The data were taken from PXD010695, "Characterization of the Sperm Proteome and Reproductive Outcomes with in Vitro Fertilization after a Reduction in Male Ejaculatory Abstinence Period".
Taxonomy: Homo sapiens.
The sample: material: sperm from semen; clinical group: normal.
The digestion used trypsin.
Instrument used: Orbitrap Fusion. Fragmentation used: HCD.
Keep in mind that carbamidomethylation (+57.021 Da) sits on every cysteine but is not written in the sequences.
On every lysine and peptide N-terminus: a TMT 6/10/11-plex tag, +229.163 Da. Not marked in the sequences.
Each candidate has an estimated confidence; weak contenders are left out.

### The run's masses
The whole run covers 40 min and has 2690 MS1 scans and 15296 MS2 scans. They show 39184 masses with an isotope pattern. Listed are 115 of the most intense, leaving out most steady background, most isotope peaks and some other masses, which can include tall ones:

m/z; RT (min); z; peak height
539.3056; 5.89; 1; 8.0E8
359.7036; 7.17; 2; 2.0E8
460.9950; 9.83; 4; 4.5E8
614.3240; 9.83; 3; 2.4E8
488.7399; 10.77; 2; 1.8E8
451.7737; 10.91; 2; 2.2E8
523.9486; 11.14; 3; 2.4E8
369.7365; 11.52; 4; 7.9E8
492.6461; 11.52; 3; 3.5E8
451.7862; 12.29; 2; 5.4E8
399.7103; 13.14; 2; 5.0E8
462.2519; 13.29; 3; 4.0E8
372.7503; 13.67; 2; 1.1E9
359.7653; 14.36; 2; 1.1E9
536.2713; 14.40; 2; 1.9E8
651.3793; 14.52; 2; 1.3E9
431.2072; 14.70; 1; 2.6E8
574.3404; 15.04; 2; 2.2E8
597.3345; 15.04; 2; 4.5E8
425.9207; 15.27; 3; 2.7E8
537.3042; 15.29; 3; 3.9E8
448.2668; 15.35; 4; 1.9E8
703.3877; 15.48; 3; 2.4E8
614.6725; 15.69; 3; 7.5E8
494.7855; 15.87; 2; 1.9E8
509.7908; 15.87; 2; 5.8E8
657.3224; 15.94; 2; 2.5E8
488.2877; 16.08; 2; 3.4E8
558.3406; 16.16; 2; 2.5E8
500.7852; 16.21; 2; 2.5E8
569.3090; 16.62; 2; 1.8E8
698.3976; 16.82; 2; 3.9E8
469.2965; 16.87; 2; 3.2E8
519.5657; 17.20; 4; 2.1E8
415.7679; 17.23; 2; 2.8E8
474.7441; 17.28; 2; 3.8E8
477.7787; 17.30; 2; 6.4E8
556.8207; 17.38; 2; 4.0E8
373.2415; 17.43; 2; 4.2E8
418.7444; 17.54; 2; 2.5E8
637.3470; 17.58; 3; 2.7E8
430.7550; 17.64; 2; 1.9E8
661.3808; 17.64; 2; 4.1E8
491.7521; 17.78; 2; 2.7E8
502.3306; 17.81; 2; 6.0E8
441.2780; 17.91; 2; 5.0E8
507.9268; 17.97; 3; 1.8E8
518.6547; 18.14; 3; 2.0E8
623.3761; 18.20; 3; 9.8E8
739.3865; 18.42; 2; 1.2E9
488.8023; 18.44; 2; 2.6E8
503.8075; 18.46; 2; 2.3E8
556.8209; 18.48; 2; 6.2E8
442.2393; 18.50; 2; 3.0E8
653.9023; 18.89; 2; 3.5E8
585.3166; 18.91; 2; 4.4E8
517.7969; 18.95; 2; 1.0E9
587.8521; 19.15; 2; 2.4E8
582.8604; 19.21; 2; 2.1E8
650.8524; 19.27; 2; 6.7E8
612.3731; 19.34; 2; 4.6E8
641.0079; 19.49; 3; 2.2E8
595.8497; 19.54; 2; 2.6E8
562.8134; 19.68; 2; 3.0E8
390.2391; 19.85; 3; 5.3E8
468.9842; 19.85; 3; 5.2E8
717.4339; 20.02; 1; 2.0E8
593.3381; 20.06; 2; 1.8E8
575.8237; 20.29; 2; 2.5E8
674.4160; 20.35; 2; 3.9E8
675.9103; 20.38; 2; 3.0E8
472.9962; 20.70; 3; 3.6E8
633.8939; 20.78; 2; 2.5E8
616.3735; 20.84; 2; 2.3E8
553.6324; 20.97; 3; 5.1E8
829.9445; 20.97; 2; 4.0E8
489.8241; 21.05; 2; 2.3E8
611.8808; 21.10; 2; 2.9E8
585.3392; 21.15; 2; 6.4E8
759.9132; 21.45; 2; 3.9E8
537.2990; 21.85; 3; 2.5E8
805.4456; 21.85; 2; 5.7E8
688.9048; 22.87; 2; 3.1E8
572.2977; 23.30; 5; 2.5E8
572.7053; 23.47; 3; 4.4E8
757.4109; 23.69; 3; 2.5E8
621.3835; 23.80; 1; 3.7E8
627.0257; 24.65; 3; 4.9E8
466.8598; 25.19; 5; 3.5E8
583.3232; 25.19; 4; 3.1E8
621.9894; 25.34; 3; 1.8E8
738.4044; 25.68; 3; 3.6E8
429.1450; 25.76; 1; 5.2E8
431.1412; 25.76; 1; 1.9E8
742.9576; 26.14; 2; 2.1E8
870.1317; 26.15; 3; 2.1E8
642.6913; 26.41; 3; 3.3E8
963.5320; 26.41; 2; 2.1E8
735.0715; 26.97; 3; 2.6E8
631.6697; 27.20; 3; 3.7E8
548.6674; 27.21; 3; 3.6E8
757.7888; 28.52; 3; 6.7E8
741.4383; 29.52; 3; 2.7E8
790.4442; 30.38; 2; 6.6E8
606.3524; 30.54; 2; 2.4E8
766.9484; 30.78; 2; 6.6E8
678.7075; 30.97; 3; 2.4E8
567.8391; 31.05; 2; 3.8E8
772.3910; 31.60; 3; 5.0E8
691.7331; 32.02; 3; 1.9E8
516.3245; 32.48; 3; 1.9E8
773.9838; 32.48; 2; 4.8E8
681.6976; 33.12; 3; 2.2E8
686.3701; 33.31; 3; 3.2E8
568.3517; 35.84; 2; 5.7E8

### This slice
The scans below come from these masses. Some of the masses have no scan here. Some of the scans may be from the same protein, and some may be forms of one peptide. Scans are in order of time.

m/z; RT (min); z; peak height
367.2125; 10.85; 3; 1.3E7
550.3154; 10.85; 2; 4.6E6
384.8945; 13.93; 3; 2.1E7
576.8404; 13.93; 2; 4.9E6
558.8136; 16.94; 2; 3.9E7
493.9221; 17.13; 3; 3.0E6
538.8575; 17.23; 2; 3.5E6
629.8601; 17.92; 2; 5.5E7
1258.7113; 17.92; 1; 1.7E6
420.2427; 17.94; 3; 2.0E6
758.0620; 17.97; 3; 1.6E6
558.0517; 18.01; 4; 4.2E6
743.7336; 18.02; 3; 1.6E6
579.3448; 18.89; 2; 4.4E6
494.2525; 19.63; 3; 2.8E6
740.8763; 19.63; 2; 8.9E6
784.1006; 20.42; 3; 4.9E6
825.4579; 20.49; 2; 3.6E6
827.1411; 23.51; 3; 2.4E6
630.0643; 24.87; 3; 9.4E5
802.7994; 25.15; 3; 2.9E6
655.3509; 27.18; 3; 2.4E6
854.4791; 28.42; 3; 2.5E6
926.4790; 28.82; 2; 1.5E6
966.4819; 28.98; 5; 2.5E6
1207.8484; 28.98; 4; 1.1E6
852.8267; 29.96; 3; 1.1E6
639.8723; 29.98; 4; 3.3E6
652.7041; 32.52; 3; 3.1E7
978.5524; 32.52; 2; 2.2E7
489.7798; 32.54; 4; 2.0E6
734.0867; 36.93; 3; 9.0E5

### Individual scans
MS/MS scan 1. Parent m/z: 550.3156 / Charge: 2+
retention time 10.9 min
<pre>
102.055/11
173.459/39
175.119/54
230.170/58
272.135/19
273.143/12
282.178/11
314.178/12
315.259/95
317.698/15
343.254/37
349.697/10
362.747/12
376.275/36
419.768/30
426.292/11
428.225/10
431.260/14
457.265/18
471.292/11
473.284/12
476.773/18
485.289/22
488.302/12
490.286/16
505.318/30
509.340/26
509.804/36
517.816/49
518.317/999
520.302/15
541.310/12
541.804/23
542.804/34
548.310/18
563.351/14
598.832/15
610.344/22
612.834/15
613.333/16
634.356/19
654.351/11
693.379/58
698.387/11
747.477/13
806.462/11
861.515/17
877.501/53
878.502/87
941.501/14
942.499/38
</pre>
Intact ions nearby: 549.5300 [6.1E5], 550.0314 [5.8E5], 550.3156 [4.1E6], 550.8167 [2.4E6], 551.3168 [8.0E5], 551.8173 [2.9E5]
Ion assignments: 175.119 [y1+], 473.284 [y4+], 610.344 [y5+], 343.254 [b1+], 490.286 [b2+], 698.387 [b4+], 349.697 [b4++], 272.135 [y2-NH3+], 693.379 [y6-CH4SO+], 426.292 [b2-CH4SO+], 563.351 [b3-CH4SO+], 747.477 [b5-CH4SO+], 861.515 [b6-CH4SO+], 315.259 [a1+], 518.317 [parent-CH4SO++], 541.310 [parent-H2O++], 541.804 [parent-NH3++], 230.170 [tag ion]
Best match: IM(ox)HAINR
Probability: 0.90
Source protein: Dipeptidyl peptidase 4 (DPP4, P27487)

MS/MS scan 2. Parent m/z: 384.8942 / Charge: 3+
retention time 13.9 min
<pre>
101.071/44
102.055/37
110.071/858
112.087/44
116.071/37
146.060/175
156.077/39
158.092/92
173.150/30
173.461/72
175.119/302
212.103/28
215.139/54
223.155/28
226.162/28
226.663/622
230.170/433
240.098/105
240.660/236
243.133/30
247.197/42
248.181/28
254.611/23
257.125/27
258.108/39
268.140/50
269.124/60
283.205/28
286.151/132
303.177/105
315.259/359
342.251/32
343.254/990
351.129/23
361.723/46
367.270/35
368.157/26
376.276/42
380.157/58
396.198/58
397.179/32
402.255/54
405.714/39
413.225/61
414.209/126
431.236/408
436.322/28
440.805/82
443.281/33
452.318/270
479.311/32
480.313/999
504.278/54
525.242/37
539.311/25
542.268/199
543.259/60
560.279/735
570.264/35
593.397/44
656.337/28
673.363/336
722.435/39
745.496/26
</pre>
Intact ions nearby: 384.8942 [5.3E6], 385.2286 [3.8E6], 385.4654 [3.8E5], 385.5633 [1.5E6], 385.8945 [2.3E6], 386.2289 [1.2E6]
Ion assignments: 175.119 [y1+], 303.177 [y2+], 431.236 [y3+], 560.279 [y4+], 673.363 [y5+], 405.714 [y6++], 343.254 [b1+], 480.313 [b2+], 240.660 [b2++], 593.397 [b3+], 722.435 [b4+], 361.723 [b4++], 158.092 [y1-NH3+], 286.151 [y2-NH3+], 413.225 [y3-H2O+], 414.209 [y3-NH3+], 542.268 [y4-H2O+], 656.337 [y5-NH3+], 315.259 [a1+], 452.318 [a2+], 215.139 [int. LE-CO], 240.098 [int. EQ-H2O], 243.133 [int. LE], 257.125 [int. QQ], 258.108 [int. EQ], 101.071 [Imm-Q], 102.055 [Imm-E], 110.071 [Imm-H], 112.087 [Imm-R-NH3], 230.170 [tag ion]
Best match: LHLEQQR
Probability: 0.99
Source protein: Cilia- and flagella-associated protein 58 (CFAP58, Q5T655)

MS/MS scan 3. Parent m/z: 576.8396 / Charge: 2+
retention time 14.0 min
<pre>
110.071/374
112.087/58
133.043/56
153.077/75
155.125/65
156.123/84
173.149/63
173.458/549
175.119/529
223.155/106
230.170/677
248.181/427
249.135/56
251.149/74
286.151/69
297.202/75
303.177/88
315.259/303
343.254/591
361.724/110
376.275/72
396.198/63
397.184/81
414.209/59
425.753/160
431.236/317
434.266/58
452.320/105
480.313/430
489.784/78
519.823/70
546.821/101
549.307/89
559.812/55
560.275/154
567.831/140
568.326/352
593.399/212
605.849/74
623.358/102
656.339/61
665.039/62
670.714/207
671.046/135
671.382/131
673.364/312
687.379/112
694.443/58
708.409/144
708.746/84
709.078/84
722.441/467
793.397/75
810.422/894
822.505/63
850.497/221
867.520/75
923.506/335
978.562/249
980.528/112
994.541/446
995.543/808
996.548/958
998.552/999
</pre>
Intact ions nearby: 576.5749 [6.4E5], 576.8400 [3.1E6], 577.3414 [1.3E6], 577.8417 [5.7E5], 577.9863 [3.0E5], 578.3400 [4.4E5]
Same neutral mass as scan 2, in a different charge state and at about the same time. Shared peaks include that scan's b3+, b4+, b4++, y1+, y2+, y3+, y4+ and y5+.
Ion assignments: 175.119 [y1+], 303.177 [y2+], 431.236 [y3+], 560.275 [y4+], 673.364 [y5+], 810.422 [y6+], 343.254 [b1+], 480.313 [b2+], 593.399 [b3+], 722.441 [b4+], 361.724 [b4++], 850.497 [b5+], 425.753 [b5++], 978.562 [b6+], 489.784 [b6++], 286.151 [y2-NH3+], 414.209 [y3-NH3+], 656.339 [y5-NH3+], 793.397 [y6-NH3+], 315.259 [a1+], 452.320 [a2+], 694.443 [a4+], 822.505 [a5+], 567.831 [parent-H2O++], 568.326 [parent-NH3++], 223.155 [int. HL-CO], 251.149 [int. HL], 110.071 [Imm-H], 112.087 [Imm-R-NH3], 230.170 [tag ion]
Best match: LHLEQQR
Probability: 0.99
Source protein: Cilia- and flagella-associated protein 58 (CFAP58, Q5T655)

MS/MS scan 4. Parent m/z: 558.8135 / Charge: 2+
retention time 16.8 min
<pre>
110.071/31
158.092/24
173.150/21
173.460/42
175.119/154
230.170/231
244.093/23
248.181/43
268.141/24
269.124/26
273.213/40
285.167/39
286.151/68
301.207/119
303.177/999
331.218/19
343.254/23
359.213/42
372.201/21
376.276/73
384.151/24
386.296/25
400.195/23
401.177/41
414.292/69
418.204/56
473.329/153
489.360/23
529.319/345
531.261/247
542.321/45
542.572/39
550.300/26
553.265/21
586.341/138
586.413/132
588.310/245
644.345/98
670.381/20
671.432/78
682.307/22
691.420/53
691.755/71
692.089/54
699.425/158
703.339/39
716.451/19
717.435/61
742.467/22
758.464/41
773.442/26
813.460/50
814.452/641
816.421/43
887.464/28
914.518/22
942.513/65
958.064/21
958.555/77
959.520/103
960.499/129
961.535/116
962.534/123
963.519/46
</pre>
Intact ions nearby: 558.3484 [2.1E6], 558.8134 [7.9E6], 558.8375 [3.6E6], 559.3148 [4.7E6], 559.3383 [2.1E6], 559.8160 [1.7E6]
Ion assignments: 175.119 [y1+], 303.177 [y2+], 418.204 [y3+], 588.310 [y5+], 703.339 [y6+], 816.421 [y7+], 301.207 [b1+], 414.292 [b2+], 529.319 [b3+], 586.341 [b4+], 699.425 [b5+], 814.452 [b6+], 942.513 [b7+], 158.092 [y1-NH3+], 285.167 [y2-H2O+], 286.151 [y2-NH3+], 400.195 [y3-H2O+], 401.177 [y3-NH3+], 273.213 [a1+], 386.296 [a2+], 671.432 [a5+], 914.518 [a7+], 550.300 [parent-NH3++], 244.093 [int. N(deam)Q], 230.170 [tag ion]
Best match: AIDGIN(deam)QR
Probability: 0.99
Source protein: Cathelicidin antimicrobial peptide (CAMP, P49913)

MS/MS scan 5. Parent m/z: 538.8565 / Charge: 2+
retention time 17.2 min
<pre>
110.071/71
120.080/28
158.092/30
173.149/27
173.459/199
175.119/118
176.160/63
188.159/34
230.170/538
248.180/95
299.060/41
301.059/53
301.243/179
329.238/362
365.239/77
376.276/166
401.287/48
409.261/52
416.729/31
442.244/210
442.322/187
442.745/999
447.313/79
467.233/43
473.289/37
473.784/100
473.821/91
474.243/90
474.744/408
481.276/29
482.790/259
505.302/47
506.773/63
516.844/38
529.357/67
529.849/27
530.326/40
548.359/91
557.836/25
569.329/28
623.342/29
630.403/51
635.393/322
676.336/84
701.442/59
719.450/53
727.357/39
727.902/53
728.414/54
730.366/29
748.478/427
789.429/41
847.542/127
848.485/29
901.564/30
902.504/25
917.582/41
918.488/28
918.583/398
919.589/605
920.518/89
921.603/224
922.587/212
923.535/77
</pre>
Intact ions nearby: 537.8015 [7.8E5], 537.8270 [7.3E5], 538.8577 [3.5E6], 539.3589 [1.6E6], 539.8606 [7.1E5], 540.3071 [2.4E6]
Ion assignments: 175.119 [y1+], 401.287 [y3+], 548.359 [y4+], 635.393 [y5+], 748.478 [y6+], 329.238 [b1+], 442.322 [b2+], 529.357 [b3+], 158.092 [y1-NH3+], 301.243 [a1+], 529.849 [parent-H2O++], 120.080 [Imm-F], 230.170 [tag ion]
Best match: VLSFLIR
Probability: 0.65
Source protein: Isoform 6 of Transmembrane protease serine 3 (TMPRSS3, P57727-6), if the peptide is right

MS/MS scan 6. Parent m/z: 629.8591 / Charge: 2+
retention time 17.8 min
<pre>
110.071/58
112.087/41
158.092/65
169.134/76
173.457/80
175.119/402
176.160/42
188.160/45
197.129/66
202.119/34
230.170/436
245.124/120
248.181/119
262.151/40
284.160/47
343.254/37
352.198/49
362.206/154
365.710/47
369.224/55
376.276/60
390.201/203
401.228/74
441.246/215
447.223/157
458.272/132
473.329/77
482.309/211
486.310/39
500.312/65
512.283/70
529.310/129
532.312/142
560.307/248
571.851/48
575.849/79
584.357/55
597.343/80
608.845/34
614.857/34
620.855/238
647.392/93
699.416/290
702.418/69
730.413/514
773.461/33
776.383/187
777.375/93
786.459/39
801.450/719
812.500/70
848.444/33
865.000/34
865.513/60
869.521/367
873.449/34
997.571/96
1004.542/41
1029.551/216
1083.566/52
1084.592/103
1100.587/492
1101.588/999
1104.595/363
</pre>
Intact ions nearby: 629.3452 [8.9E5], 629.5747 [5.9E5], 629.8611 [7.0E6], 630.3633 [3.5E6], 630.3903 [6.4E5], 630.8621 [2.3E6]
Ion assignments: 175.119 [y1+], 262.151 [y2+], 458.272 [y4+], 529.310 [y5+], 699.416 [y7+], 812.500 [y8+], 869.521 [y9+], 390.201 [b1+], 447.223 [b2+], 560.307 [b3+], 730.413 [b5+], 801.450 [b6+], 997.571 [b8+], 158.092 [y1-NH3+], 245.124 [y2-NH3+], 441.246 [y4-NH3+], 512.283 [y5-NH3+], 362.206 [a1+], 532.312 [a3+], 702.418 [a5+], 620.855 [parent-H2O++], 169.134 [int. PV-CO], 197.129 [int. PV], 284.160 [int. PVS], 112.087 [Imm-R-NH3], 230.170 [tag ion]
Best match: CGIAVAPVSR
Probability: 0.99
Source protein: Dipeptidyl peptidase 4 (DPP4, P27487)

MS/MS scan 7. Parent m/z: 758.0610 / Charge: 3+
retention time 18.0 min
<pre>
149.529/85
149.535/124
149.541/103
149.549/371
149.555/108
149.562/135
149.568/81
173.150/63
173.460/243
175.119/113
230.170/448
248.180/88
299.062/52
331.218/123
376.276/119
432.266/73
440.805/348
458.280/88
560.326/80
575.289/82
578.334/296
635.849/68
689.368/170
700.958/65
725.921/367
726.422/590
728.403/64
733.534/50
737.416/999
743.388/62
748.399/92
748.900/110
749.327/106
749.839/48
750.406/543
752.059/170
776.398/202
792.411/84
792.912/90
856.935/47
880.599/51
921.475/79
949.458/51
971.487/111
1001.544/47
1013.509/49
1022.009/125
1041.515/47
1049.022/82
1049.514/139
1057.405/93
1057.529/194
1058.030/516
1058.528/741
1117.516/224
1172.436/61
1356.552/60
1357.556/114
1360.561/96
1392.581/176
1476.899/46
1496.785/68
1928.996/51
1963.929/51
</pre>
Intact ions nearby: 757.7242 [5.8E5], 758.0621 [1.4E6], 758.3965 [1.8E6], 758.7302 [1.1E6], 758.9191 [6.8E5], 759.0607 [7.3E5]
Ion assignments: 376.276 [y1+], 733.534 [y2+], 880.599 [y3+], 440.805 [y3++], 578.334 [y5++], 635.849 [y6++], 1496.785 [y8+], 748.900 [y8++], 792.411 [y9++], 856.935 [y10++], 971.487 [y12++], 331.218 [b1+], 432.266 [b2+], 560.326 [b3+], 689.368 [b4+], 776.398 [b5+], 1117.516 [b8+], 1392.581 [b10+], 752.059 [parent-H2O+++], 230.170 [tag ion], 792.912 [y9++ 13C]
Best match: TTQQ(deam)SPEDCDFKK
Probability: 0.99
Source protein: Cathelicidin antimicrobial peptide (CAMP, P49913)

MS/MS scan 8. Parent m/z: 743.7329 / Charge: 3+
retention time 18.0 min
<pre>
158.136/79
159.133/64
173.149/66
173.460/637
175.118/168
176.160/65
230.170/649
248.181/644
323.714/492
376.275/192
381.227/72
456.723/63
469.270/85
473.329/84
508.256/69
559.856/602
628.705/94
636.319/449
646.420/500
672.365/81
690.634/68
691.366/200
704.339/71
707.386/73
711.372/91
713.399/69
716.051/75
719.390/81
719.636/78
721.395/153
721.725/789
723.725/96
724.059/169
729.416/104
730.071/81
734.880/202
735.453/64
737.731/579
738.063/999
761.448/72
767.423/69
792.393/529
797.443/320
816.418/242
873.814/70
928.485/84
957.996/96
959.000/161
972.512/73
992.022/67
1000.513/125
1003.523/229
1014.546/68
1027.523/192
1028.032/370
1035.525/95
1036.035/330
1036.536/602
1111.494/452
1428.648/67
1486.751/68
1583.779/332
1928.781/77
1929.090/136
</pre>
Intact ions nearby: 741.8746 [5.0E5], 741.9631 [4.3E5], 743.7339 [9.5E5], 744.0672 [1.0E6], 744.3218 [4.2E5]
Ion assignments: 175.118 [y1+], 646.420 [y3+], 323.714 [y3++], 761.448 [y4+], 381.227 [y4++], 559.856 [y5++], 797.443 [y9++], 928.485 [y11++], 636.319 [b4+], 1111.494 [b8+], 734.880 [b9++], 1583.779 [b10+], 792.393 [b10++], 737.731 [parent-H2O+++], 738.063 [parent-NH3+++], 230.170 [tag ion]
Best match: GSFDISCDKDNKR
Probability: 0.99
Source protein: Cathelicidin antimicrobial peptide (CAMP, P49913)

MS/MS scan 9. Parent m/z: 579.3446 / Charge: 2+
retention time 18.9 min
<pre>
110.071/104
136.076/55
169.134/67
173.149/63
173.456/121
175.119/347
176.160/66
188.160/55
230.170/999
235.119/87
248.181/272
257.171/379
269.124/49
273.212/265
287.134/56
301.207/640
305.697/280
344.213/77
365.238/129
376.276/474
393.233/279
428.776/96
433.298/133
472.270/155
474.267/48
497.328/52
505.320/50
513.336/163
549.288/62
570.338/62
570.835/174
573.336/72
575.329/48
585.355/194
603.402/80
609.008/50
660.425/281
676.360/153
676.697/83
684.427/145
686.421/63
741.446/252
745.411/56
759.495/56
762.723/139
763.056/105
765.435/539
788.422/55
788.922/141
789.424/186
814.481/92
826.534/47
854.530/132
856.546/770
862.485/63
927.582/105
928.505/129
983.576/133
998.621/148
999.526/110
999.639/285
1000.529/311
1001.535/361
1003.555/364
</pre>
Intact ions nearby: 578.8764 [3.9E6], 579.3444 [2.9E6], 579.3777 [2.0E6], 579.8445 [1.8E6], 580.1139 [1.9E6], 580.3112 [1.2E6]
Ion assignments: 175.119 [y1+], 474.267 [y4+], 573.336 [y5+], 686.421 [y6+], 814.481 [y7+], 344.213 [b1+], 472.270 [b2+], 585.355 [b3+], 684.427 [b4+], 741.446 [b5+], 854.530 [b6+], 983.576 [b7+], 287.134 [y2-NH3+], 826.534 [a6+], 570.338 [parent-H2O++], 570.835 [parent-NH3++], 230.170 [tag ion]
Best match: NQIVGLER
Probability: 0.99
Source protein: Cilia- and flagella-associated protein 58 (CFAP58, Q5T655)
Probable co-eluting peptide: APVGGLGK (2+), giving 376.276 [y1+], 433.298 [y2+], 497.328 [b3+], 603.402 [y4+], 660.425 [y5+], 759.495 [y6+], 856.546 [y7+]

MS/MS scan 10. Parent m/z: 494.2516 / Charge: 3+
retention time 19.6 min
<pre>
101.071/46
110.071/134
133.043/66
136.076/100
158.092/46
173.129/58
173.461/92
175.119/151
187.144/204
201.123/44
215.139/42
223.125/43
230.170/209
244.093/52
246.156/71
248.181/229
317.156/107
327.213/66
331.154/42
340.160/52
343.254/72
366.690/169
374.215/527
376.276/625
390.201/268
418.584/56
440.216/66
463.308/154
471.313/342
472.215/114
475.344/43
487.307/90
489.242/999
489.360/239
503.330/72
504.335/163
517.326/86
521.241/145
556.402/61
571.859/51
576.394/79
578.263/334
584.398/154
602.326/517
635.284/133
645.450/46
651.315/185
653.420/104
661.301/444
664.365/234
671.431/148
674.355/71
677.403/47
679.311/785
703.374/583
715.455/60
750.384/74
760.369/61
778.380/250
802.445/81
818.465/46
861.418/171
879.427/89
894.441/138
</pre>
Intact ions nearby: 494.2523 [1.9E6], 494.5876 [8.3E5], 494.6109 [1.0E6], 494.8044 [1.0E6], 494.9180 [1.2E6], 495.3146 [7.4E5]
Ion assignments: 175.119 [y1+], 246.156 [y2+], 374.215 [y3+], 489.242 [y4+], 602.326 [y5+], 703.374 [y6+], 802.445 [y7+], 390.201 [b1+], 521.241 [b2+], 578.263 [b3+], 679.311 [b4+], 778.380 [b5+], 879.427 [b6+], 158.092 [y1-NH3+], 472.215 [y4-NH3+], 661.301 [b4-H2O+], 760.369 [b5-H2O+], 861.418 [b6-H2O+], 651.315 [a4+], 750.384 [a5+], 173.129 [int. TV-CO], 187.144 [int. TL-CO], 201.123 [int. TV], 215.139 [int. TL], 244.093 [int. N(deam)Q], 101.071 [Imm-Q], 133.043 [Imm-C(cam)], 230.170 [tag ion]
Best match: CMGTVTLN(deam)QAR
Probability: 0.95
Source protein: Cathelicidin antimicrobial peptide (CAMP, P49913)

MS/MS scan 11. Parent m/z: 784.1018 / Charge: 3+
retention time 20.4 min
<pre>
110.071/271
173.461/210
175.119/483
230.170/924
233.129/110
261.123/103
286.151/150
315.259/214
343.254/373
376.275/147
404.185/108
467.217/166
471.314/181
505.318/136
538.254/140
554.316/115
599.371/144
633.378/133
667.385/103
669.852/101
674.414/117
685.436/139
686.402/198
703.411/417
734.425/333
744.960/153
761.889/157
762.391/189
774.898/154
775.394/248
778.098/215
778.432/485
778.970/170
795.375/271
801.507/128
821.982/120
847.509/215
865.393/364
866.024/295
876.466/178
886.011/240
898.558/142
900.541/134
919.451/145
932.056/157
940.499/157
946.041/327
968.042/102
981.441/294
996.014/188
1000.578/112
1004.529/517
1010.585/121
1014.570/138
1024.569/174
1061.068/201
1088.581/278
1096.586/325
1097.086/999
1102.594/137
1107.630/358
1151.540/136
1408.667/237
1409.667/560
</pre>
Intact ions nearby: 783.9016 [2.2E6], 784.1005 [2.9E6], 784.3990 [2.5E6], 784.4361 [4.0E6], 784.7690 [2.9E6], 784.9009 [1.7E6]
Ion assignments: 175.119 [y1+], 795.375 [y6+], 981.441 [y8+], 669.852 [y9++], 876.466 [y13++], 940.499 [y14++], 1004.529 [y15++], 343.254 [b1+], 471.314 [b2+], 599.371 [b3+], 686.402 [b4+], 898.558 [b6+], 685.436 [b8++], 821.982 [b11++], 886.011 [b12++], 1024.569 [b14++], 286.151 [y2-NH3+], 774.898 [y11-NH3++], 996.014 [y15-NH3++], 315.259 [a1+], 778.098 [parent-H2O+++], 778.432 [parent-NH3+++], 230.170 [tag ion], 775.394 [y11-NH3++ 13C]
Best match: IQQSVLNKGESQYNQR
Probability: 0.99
Source protein: Cilia- and flagella-associated protein 58 (CFAP58, Q5T655)

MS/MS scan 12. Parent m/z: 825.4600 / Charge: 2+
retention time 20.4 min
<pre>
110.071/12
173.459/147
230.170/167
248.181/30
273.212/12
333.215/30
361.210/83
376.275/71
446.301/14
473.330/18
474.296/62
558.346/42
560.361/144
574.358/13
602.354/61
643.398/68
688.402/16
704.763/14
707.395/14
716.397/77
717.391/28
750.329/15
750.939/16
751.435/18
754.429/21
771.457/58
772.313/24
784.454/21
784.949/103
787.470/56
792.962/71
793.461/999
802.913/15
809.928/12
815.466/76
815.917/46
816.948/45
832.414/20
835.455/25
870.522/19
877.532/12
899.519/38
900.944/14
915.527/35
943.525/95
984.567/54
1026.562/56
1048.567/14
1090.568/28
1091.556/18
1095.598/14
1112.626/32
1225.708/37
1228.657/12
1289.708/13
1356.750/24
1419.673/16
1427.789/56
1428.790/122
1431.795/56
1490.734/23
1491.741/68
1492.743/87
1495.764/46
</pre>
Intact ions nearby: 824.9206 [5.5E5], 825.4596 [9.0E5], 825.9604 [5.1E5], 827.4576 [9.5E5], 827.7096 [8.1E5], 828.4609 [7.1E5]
Ion assignments: 376.275 [y1+], 560.361 [y3+], 707.395 [y4+], 835.455 [y5+], 1048.567 [y7+], 1289.708 [y9+], 361.210 [b1+], 474.296 [b2+], 602.354 [b3+], 716.397 [b4+], 815.466 [b5+], 943.525 [b6+], 1090.568 [b7+], 643.398 [y4-CH4SO+], 771.457 [y5-CH4SO+], 870.522 [y6-CH4SO+], 984.567 [y7-CH4SO+], 1112.626 [y8-CH4SO+], 1225.708 [y9-CH4SO+], 1026.562 [b7-CH4SO+], 333.215 [a1+], 446.301 [a2+], 574.358 [a3+], 688.402 [a4+], 787.470 [a5+], 915.527 [a6+], 793.461 [parent-CH4SO++], 816.948 [parent-NH3++], 230.170 [tag ion]
Best match: MLQNVQM(ox)PSK
Probability: 0.99
Source protein: Dipeptidyl peptidase 4 (DPP4, P27487)

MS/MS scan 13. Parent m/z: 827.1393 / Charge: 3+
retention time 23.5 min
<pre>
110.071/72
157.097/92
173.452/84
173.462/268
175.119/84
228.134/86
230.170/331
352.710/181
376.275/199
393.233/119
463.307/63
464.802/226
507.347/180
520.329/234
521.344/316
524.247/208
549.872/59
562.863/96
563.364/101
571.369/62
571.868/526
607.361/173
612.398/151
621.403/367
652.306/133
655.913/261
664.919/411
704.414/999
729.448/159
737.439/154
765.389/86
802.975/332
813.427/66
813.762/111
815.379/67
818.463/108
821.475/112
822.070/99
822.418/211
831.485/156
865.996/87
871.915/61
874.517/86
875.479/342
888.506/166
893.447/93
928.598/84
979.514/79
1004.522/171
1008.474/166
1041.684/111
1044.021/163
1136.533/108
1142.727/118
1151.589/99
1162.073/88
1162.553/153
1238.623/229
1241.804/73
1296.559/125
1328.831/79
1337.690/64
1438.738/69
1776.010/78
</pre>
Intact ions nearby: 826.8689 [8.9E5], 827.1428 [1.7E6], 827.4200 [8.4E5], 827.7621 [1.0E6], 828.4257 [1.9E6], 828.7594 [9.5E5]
Ion assignments: 376.275 [y1+], 463.307 [y2+], 520.329 [y3+], 607.361 [y4+], 704.414 [y5+], 352.710 [y5++], 818.463 [y6+], 875.479 [y7+], 1004.522 [y8+], 1151.589 [y9+], 1238.623 [y10+], 1337.690 [y11+], 1438.738 [y12+], 928.598 [b4+], 464.802 [b4++], 1041.684 [b5+], 521.344 [b5++], 1142.727 [b6+], 571.868 [b6++], 1241.804 [b7+], 621.403 [b7++], 1328.831 [b8+], 664.919 [b8++], 802.975 [b10++], 831.485 [b11++], 1776.010 [b12+], 888.506 [b12++], 562.863 [b6-H2O++], 612.398 [b7-H2O++], 655.913 [b8-H2O++], 729.448 [b9-H2O++], 228.134 [int. IN], 230.170 [tag ion], 563.364 [b6-H2O++ 13C]
Best match: KINNITVSFEGNPSGSK
Probability: 0.99
Source protein: Hydrocephalus-inducing protein homolog (HYDIN, Q4G0P3)

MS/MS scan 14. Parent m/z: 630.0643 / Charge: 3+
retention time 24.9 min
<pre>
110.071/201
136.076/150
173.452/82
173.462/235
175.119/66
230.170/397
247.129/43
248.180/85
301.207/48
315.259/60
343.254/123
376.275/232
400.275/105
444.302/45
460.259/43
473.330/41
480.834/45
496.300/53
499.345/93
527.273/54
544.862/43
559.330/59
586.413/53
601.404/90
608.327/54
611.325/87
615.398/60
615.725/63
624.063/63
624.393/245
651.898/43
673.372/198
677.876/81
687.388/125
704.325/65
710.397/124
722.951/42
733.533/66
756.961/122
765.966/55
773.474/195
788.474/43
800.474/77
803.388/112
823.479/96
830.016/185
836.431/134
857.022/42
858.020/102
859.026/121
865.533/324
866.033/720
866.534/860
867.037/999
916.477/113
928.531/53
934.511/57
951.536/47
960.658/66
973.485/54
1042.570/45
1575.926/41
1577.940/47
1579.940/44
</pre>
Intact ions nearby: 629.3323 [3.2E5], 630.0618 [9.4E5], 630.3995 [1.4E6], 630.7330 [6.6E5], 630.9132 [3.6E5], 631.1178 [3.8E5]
Ion assignments: 376.275 [y1+], 733.533 [y2+], 960.658 [y4+], 480.834 [y4++], 544.862 [y5++], 601.404 [y6++], 722.951 [y8++], 773.474 [y9++], 343.254 [b1+], 444.302 [b2+], 687.388 [b4+], 800.474 [b5+], 928.531 [b6+], 1042.570 [b7+], 756.961 [b9++], 315.259 [a1+], 624.063 [parent-H2O+++], 624.393 [parent-NH3+++], 230.170 [tag ion]
Best match: LTNELQNLKK
Probability: 0.99
Source protein: Cilia- and flagella-associated protein 58 (CFAP58, Q5T655)
Probable co-eluting peptide: TEVNYTQLVDLHAR (3+), giving 175.119 [y1+], 460.259 [b2+], 496.300 [y4+], 559.330 [b3+], 611.325 [y5+], 673.372 [b4+], 710.397 [y6+], 823.479 [y7+], 836.431 [b5+], 951.536 [y8+]

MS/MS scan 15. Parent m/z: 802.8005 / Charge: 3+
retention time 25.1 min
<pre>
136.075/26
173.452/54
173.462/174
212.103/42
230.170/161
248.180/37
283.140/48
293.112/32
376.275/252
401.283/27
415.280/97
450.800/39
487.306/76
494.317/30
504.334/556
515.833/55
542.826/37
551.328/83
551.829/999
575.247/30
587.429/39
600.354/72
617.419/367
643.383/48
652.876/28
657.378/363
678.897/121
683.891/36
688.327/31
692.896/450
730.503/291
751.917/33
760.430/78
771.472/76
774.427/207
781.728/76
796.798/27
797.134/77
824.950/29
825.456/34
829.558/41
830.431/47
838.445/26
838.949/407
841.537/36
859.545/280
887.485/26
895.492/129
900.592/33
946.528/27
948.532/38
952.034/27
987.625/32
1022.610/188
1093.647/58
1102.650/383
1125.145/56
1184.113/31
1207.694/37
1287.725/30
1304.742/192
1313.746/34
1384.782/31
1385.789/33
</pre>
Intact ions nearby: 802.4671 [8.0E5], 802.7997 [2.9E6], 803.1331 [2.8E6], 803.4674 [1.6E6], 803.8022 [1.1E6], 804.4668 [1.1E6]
Ion assignments: 376.275 [y1+], 504.334 [y2+], 617.419 [y3+], 730.503 [y4+], 859.545 [y5+], 1022.610 [y6+], 1093.647 [y7+], 1207.694 [y8+], 1304.742 [y9+], 652.876 [y9++], 587.429 [b1+], 829.558 [b3+], 415.280 [b3++], 900.592 [b4+], 450.800 [b4++], 987.625 [b5+], 494.317 [b5++], 1102.650 [b6+], 551.829 [b6++], 600.354 [b7++], 1313.746 [b8+], 657.378 [b8++], 1384.782 [b9+], 692.896 [b9++], 774.427 [b10++], 838.949 [b11++], 895.492 [b12++], 952.034 [b13++], 487.306 [y2-NH3+], 841.537 [y5-H2O+], 1287.725 [y9-NH3+], 542.826 [b6-H2O++], 683.891 [b9-H2O++], 830.431 [b11-NH3++], 796.798 [parent-H2O+++], 212.103 [int. PN], 283.140 [int. PNA], 293.112 [int. YE], 575.247 [int. PNAYE], 688.327 [int. PNAYEL], 136.075 [Imm-Y], 230.170 [tag ion], 1385.789 [b9+ 13C]
Best match: KLEASDPNAYELIQK
Probability: 0.99
Source protein: Cilia- and flagella-associated protein 58 (CFAP58, Q5T655)

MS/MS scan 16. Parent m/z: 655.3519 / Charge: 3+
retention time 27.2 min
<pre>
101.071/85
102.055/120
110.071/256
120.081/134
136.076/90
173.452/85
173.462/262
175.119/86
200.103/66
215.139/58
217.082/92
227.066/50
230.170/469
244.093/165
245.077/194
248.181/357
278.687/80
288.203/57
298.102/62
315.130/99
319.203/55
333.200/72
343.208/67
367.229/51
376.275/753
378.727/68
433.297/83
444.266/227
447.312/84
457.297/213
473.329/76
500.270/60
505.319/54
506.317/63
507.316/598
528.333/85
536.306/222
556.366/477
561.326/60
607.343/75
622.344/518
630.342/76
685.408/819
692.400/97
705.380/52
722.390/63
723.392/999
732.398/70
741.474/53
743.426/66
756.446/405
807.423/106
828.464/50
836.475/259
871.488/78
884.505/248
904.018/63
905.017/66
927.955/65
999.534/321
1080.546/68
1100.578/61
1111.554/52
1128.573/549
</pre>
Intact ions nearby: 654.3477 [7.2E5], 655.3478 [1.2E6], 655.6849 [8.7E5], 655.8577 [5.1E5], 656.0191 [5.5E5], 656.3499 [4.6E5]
Ion assignments: 376.275 [y1+], 507.316 [y2+], 622.344 [y3+], 723.392 [y4+], 836.475 [y5+], 1080.546 [y7+], 457.297 [b2+], 556.366 [b3+], 685.408 [b4+], 756.446 [b5+], 884.505 [b6+], 999.534 [b7+], 1128.573 [b8+], 705.380 [y4-H2O+], 1111.554 [b8-NH3+], 1100.578 [a8+], 200.103 [int. AQ], 215.139 [int. IT], 217.082 [int. TD], 227.066 [int. DE-H2O], 244.093 [int. QD], 245.077 [int. DE], 315.130 [int. AQD], 101.071 [Imm-Q], 102.055 [Imm-E], 230.170 [tag ion]
Best match: NLVEAQDEITDMK
Probability: 0.99
Source protein: Cilia- and flagella-associated protein 58 (CFAP58, Q5T655)

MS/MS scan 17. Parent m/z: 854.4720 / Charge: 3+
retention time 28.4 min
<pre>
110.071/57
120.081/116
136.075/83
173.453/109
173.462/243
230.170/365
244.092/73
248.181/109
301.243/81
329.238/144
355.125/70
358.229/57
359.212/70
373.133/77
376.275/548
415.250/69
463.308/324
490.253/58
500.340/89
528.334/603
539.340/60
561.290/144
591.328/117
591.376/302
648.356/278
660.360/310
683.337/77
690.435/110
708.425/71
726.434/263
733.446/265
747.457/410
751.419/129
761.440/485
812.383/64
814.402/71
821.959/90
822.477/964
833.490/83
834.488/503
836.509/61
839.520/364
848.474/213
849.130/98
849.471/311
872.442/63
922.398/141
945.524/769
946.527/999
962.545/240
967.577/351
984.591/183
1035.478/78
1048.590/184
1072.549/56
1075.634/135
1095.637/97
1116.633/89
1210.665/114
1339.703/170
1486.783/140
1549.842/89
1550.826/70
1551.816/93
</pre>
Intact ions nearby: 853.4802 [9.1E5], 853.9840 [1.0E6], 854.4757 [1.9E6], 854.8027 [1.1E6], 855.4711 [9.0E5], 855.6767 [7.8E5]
Ion assignments: 376.275 [y1+], 463.308 [y2+], 690.435 [y4+], 747.457 [y5+], 834.488 [y6+], 962.545 [y7+], 1075.634 [y8+], 358.229 [b1+], 415.250 [b2+], 528.334 [b3+], 726.434 [b5+], 839.520 [b6+], 967.577 [b7+], 1095.637 [b8+], 1210.665 [b9+], 1339.703 [b10+], 1486.783 [b11+], 945.524 [y7-NH3+], 708.425 [b5-H2O+], 500.340 [a3+], 848.474 [parent-H2O+++], 244.092 [int. QD], 355.125 [int. QDE-H2O], 373.133 [int. QDE], 683.337 [int. PTLQQD], 120.081 [Imm-F], 230.170 [tag ion]
Best match: QGLPTLQQDEFLQSGVQSK
Probability: 0.99
Source protein: Aftiphilin (AFTPH, Q6ULP2)

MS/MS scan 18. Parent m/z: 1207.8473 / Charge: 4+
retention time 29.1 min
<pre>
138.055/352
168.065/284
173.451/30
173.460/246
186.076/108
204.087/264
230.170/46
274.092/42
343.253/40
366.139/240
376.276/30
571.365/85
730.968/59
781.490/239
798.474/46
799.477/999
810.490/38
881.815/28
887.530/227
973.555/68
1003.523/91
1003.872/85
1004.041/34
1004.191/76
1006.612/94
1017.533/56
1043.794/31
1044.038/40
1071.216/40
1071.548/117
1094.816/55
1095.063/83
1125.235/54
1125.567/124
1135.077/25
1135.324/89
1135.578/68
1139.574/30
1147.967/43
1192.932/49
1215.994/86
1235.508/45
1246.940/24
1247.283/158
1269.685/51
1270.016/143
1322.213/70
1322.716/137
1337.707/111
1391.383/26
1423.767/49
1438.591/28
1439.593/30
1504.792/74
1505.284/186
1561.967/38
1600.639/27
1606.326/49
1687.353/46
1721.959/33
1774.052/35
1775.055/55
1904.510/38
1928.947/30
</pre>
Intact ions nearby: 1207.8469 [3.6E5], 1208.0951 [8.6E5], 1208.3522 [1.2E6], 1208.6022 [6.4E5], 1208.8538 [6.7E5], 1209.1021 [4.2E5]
Ion assignments: 376.276 [y1+], 810.490 [y5+], 1006.612 [y7+], 730.968 [y9++], 1561.967 [y10+], 781.490 [y10++], 1774.052 [y12+], 887.530 [y12++], 973.555 [y14++], 1322.213 [y20++], 881.815 [y20+++], 343.253 [b1+], 571.365 [b3+], 799.477 [b5+], 138.055 [ox HexNAc fragment], 168.065 [ox HexNAc-2H2O], 186.076 [ox HexNAc-H2O], 204.087 [ox HexNAc], 274.092 [ox NeuAc-H2O], 366.139 [ox HexHexNAc], 1147.967 [Y0+++], 230.170 [tag ion], 1322.716 [y20++ 13C], 1775.055 [y12+ 13C]
Best match: LLDLDPRPTMDGDPDTPKPVSFTVK plus O-linked sugar of composition HexNAc3Hex3NeuAc1 (+1386.492 Da), site not determined
Probability: 0.90
Source protein: Cathelicidin antimicrobial peptide (CAMP, P49913)

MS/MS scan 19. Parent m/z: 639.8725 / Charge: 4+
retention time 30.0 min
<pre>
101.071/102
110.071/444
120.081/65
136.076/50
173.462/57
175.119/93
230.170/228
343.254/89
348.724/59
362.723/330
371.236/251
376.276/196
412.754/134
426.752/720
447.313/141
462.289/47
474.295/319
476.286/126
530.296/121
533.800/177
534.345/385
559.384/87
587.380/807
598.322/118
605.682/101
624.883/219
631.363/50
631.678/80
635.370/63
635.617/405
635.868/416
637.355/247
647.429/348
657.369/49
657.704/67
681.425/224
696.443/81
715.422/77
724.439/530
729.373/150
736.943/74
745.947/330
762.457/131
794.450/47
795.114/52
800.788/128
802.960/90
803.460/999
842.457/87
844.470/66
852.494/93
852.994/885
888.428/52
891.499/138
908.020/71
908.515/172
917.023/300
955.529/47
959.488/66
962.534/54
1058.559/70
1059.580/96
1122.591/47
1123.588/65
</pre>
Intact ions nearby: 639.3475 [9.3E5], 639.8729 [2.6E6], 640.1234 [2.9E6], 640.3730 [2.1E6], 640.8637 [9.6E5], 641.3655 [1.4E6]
Ion assignments: 376.276 [y1+], 447.313 [y2+], 534.345 [y3+], 647.429 [y4+], 762.457 [y5+], 891.499 [y6+], 624.883 [y7++], 681.425 [y8++], 745.947 [y9++], 803.460 [y10++], 852.994 [y11++], 917.023 [y12++], 657.369 [y13+++], 343.254 [b1+], 474.295 [b2+], 587.380 [b3+], 724.439 [b4+], 362.723 [b4++], 852.494 [b5+], 426.752 [b5++], 476.286 [b6++], 533.800 [b7++], 598.322 [b8++], 955.529 [b12++], 637.355 [b12+++], 736.943 [y9-H2O++], 794.450 [y10-H2O++], 908.020 [y12-H2O++], 908.515 [y12-NH3++], 559.384 [a3+], 696.443 [a4+], 635.370 [parent-H2O++++], 635.617 [parent-NH3++++], 715.422 [int. DELK], 101.071 [Imm-Q], 110.071 [Imm-H], 230.170 [tag ion], 635.868 [parent-NH3++++ 13C], 657.704 [y13+++ 13C]
Best match: IMIHQVDELKEDISAK
Probability: 0.99
Source protein: Cilia- and flagella-associated protein 58 (CFAP58, Q5T655)

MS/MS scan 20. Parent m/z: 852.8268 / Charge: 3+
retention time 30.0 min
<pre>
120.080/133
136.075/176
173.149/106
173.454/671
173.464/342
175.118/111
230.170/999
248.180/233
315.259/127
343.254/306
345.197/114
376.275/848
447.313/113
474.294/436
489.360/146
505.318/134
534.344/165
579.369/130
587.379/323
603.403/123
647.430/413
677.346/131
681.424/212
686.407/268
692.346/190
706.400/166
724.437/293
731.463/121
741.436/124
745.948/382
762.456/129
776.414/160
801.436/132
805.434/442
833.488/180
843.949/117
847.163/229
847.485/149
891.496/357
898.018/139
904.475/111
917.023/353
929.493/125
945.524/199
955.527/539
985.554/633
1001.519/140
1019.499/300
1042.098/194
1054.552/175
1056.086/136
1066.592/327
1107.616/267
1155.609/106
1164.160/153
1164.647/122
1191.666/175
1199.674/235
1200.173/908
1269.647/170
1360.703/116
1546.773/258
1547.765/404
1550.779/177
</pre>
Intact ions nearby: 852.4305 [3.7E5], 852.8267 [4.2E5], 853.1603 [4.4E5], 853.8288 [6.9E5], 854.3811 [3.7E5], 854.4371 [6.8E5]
The same neutral mass as scan 19, at another charge and at about the same time. Recurring here: scan 19's y2+, y3+, y4+, y5+, y6+, y8++, y9++ and y12++.
Ion assignments: 376.275 [y1+], 447.313 [y2+], 534.344 [y3+], 647.430 [y4+], 762.456 [y5+], 891.496 [y6+], 681.424 [y8++], 745.948 [y9++], 917.023 [y12++], 985.554 [y13++], 1042.098 [y14++], 1107.616 [y15++], 343.254 [b1+], 474.294 [b2+], 587.379 [b3+], 724.437 [b4+], 1066.592 [b7+], 833.488 [b10++], 898.018 [b11++], 955.527 [b12++], 315.259 [a1+], 230.170 [tag ion]
Best match: IMIHQVDELKEDISAK
Probability: 0.99
Source protein: Cilia- and flagella-associated protein 58 (CFAP58, Q5T655)
Probable co-eluting peptide: DFGGAVQDYFK (2+), giving 677.346 [b5+], 686.407 [y3+], 776.414 [b6+], 801.436 [y4+], 904.475 [b7+], 929.493 [y5+], 1019.499 [b8+], 1360.703 [y10+]

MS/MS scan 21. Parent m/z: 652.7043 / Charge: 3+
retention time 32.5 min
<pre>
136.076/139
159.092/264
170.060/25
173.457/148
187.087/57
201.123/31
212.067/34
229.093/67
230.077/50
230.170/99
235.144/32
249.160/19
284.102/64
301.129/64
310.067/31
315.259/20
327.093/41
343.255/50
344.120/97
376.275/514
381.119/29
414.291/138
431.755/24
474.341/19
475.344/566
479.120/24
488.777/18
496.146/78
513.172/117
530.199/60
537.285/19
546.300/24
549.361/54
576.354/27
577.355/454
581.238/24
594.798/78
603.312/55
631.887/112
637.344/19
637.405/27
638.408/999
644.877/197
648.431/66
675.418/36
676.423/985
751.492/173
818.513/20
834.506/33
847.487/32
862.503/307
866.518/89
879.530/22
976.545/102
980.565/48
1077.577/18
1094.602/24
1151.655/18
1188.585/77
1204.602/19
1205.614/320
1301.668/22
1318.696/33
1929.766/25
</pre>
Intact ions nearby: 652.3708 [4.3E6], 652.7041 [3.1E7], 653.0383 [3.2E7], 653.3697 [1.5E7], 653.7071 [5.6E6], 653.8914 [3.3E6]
Ion assignments: 376.275 [y1+], 475.344 [y2+], 638.408 [y3+], 751.492 [y4+], 866.518 [y5+], 980.565 [y6+], 1094.602 [y7+], 343.255 [b1+], 414.291 [b2+], 577.355 [b3+], 676.423 [b4+], 862.503 [b5+], 976.545 [b6+], 1205.614 [b8+], 1318.696 [b9+], 1077.577 [y7-NH3+], 1188.585 [b8-NH3+], 1301.668 [b9-NH3+], 315.259 [a1+], 549.361 [a3+], 648.431 [a4+], 834.506 [a5+], 229.093 [int. NN], 230.077 [int. ND], 301.129 [int. WN], 344.120 [int. NND], 530.199 [int. WNND], 136.076 [Imm-Y], 159.092 [Imm-W], 230.170 [tag ion]
Best match: LAYVWNNDIYVK
Probability: 0.99
Source protein: Dipeptidyl peptidase 4 (DPP4, P27487)

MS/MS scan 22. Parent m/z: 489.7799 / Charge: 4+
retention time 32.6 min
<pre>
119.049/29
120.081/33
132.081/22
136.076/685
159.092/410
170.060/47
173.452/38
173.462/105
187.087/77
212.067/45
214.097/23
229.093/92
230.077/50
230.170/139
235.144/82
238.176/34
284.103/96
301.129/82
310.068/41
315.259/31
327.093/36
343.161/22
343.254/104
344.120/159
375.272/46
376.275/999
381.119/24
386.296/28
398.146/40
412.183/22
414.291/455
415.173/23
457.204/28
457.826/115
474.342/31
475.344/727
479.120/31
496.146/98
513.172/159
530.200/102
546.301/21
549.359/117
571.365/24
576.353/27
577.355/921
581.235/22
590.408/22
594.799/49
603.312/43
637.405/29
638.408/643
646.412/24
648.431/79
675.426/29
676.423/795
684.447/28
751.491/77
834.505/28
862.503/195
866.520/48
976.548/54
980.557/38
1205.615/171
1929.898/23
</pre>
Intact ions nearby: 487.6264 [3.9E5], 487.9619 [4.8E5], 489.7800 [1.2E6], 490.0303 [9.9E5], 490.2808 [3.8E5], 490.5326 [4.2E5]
Same neutral mass as scan 21, at another charge and at about the same time. The peaks in common include scan 21's b6+, b8+, y1+, y2+, y3+, y4+, y5+ and y6+.
Ion assignments: 376.275 [y1+], 475.344 [y2+], 238.176 [y2++], 638.408 [y3+], 751.491 [y4+], 866.520 [y5+], 980.557 [y6+], 343.254 [b1+], 414.291 [b2+], 577.355 [b3+], 676.423 [b4+], 862.503 [b5+], 976.548 [b6+], 1205.615 [b8+], 315.259 [a1+], 386.296 [a2+], 549.359 [a3+], 648.431 [a4+], 834.505 [a5+], 229.093 [int. NN], 230.077 [int. ND], 301.129 [int. WN], 343.161 [int. NDI], 344.120 [int. NND], 415.173 [int. WNN], 457.204 [int. NNDI], 530.200 [int. WNND], 136.076 [Imm-Y], 159.092 [Imm-W], 230.170 [tag ion]
Best match: LAYVWNNDIYVK
Probability: 0.99
Source protein: Dipeptidyl peptidase 4 (DPP4, P27487)

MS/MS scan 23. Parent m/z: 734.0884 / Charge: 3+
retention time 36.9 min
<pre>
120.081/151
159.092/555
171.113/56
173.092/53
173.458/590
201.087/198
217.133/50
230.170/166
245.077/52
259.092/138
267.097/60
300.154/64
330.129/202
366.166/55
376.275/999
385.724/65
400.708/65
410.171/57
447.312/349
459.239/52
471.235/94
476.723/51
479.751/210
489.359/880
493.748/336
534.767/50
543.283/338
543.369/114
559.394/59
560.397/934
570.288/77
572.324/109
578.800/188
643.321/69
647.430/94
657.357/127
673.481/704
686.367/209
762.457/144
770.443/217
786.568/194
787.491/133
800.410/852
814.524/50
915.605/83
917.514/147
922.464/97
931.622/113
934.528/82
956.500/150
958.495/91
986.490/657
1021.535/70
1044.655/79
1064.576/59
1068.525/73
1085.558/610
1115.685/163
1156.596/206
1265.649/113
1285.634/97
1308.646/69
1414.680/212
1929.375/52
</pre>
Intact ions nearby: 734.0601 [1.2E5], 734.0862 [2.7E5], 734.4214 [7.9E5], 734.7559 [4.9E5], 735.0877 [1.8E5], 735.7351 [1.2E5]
Ion assignments: 376.275 [y1+], 489.359 [y2+], 560.397 [y3+], 673.481 [y4+], 786.568 [y5+], 915.605 [y6+], 1044.655 [y7+], 1115.685 [y8+], 459.239 [b2+], 572.324 [b3+], 686.367 [b4+], 800.410 [b5+], 986.490 [b6+], 1085.558 [b7+], 1156.596 [b8+], 1285.634 [b9+], 1414.680 [b10+], 543.369 [y3-NH3+], 1068.525 [b7-NH3+], 958.495 [a6+], 171.113 [int. VA], 173.092 [int. AE-CO], 201.087 [int. AE], 259.092 [int. EE], 300.154 [int. VAE], 330.129 [int. AEE], 471.235 [int. NWVA], 159.092 [Imm-W], 230.170 [tag ion]
Best match: NDLNNWVAEEILAIK
Probability: 0.90
Source protein: Hydrocephalus-inducing protein homolog (HYDIN, Q4G0P3)
Probable co-eluting peptide: LLSPFM(ox)PFVTEELFQR (3+), giving 787.491 [b5+], 922.464 [y7+], 934.528 [b6+], 1021.535 [y8+], 1265.649 [y10+]

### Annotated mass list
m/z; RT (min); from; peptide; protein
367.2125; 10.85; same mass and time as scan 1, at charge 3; IM(ox)HAINR; DPP4
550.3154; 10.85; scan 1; IM(ox)HAINR; DPP4
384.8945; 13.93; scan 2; LHLEQQR; CFAP58
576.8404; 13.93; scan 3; LHLEQQR; CFAP58
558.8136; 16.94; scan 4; AIDGIN(deam)QR; CAMP
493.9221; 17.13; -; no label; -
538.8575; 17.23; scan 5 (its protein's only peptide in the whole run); VLSFLIR (uncertain); TMPRSS3, if the peptide is right (rests on one peptide)
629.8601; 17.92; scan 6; CGIAVAPVSR; DPP4
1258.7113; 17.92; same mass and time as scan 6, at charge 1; CGIAVAPVSR; DPP4
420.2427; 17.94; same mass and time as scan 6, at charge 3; CGIAVAPVSR; DPP4
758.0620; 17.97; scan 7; TTQQ(deam)SPEDCDFKK; CAMP
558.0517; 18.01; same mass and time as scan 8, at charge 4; GSFDISCDKDNKR; CAMP
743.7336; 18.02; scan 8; GSFDISCDKDNKR; CAMP
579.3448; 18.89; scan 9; NQIVGLER; CFAP58
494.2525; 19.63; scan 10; CMGTVTLN(deam)QAR; CAMP
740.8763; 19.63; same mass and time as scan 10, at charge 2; CMGTVTLN(deam)QAR; CAMP
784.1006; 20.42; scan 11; IQQSVLNKGESQYNQR; CFAP58
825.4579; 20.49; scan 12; MLQNVQM(ox)PSK; DPP4
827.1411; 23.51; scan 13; KINNITVSFEGNPSGSK; HYDIN
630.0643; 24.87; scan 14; LTNELQNLKK; CFAP58
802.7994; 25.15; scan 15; KLEASDPNAYELIQK; CFAP58
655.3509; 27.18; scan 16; NLVEAQDEITDMK; CFAP58
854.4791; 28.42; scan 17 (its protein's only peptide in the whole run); QGLPTLQQDEFLQSGVQSK; AFTPH (rests on one peptide)
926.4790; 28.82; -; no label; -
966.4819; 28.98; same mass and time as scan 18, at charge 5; LLDLDPRPTMDGDPDTPKPVSFTVK plus O-linked sugar of composition HexNAc3Hex3NeuAc1 (+1386.492 Da), site not determined; CAMP
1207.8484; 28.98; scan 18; LLDLDPRPTMDGDPDTPKPVSFTVK with O-linked sugar of composition HexNAc3Hex3NeuAc1 (+1386.492 Da); the site is not settled; CAMP
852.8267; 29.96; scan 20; IMIHQVDELKEDISAK; CFAP58
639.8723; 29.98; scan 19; IMIHQVDELKEDISAK; CFAP58
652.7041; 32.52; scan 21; LAYVWNNDIYVK; DPP4
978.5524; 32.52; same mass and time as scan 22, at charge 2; LAYVWNNDIYVK; DPP4
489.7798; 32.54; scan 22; LAYVWNNDIYVK; DPP4
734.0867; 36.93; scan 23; NDLNNWVAEEILAIK; HYDIN

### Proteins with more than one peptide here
- Scans 1, 6, 12, 21 and 22: 4 peptides of Dipeptidyl peptidase 4 (DPP4, P27487). These scans cover residues 164-175, 503-512, 590-596 and 649-658 of its 766 residues.
- Scans 2, 3, 9, 11, 14, 15, 16, 19 and 20: 7 peptides of Cilia- and flagella-associated protein 58 (CFAP58, Q5T655). These scans cover residues 356-363, 504-516, 521-536, 543-549, 633-648, 715-729 and 815-824 of its 872 residues.
- Scans 4, 7, 8, 10 and 18: 5 peptides of Cathelicidin antimicrobial peptide (CAMP, P49913). These scans cover residues 42-49, 58-82, 89-101 and 108-131 of its 170 residues.
- Scans 13 and 23: 2 peptides of Hydrocephalus-inducing protein homolog (HYDIN, Q4G0P3). These scans cover residues 1132-1146 and 5073-5089 of its 5121 residues.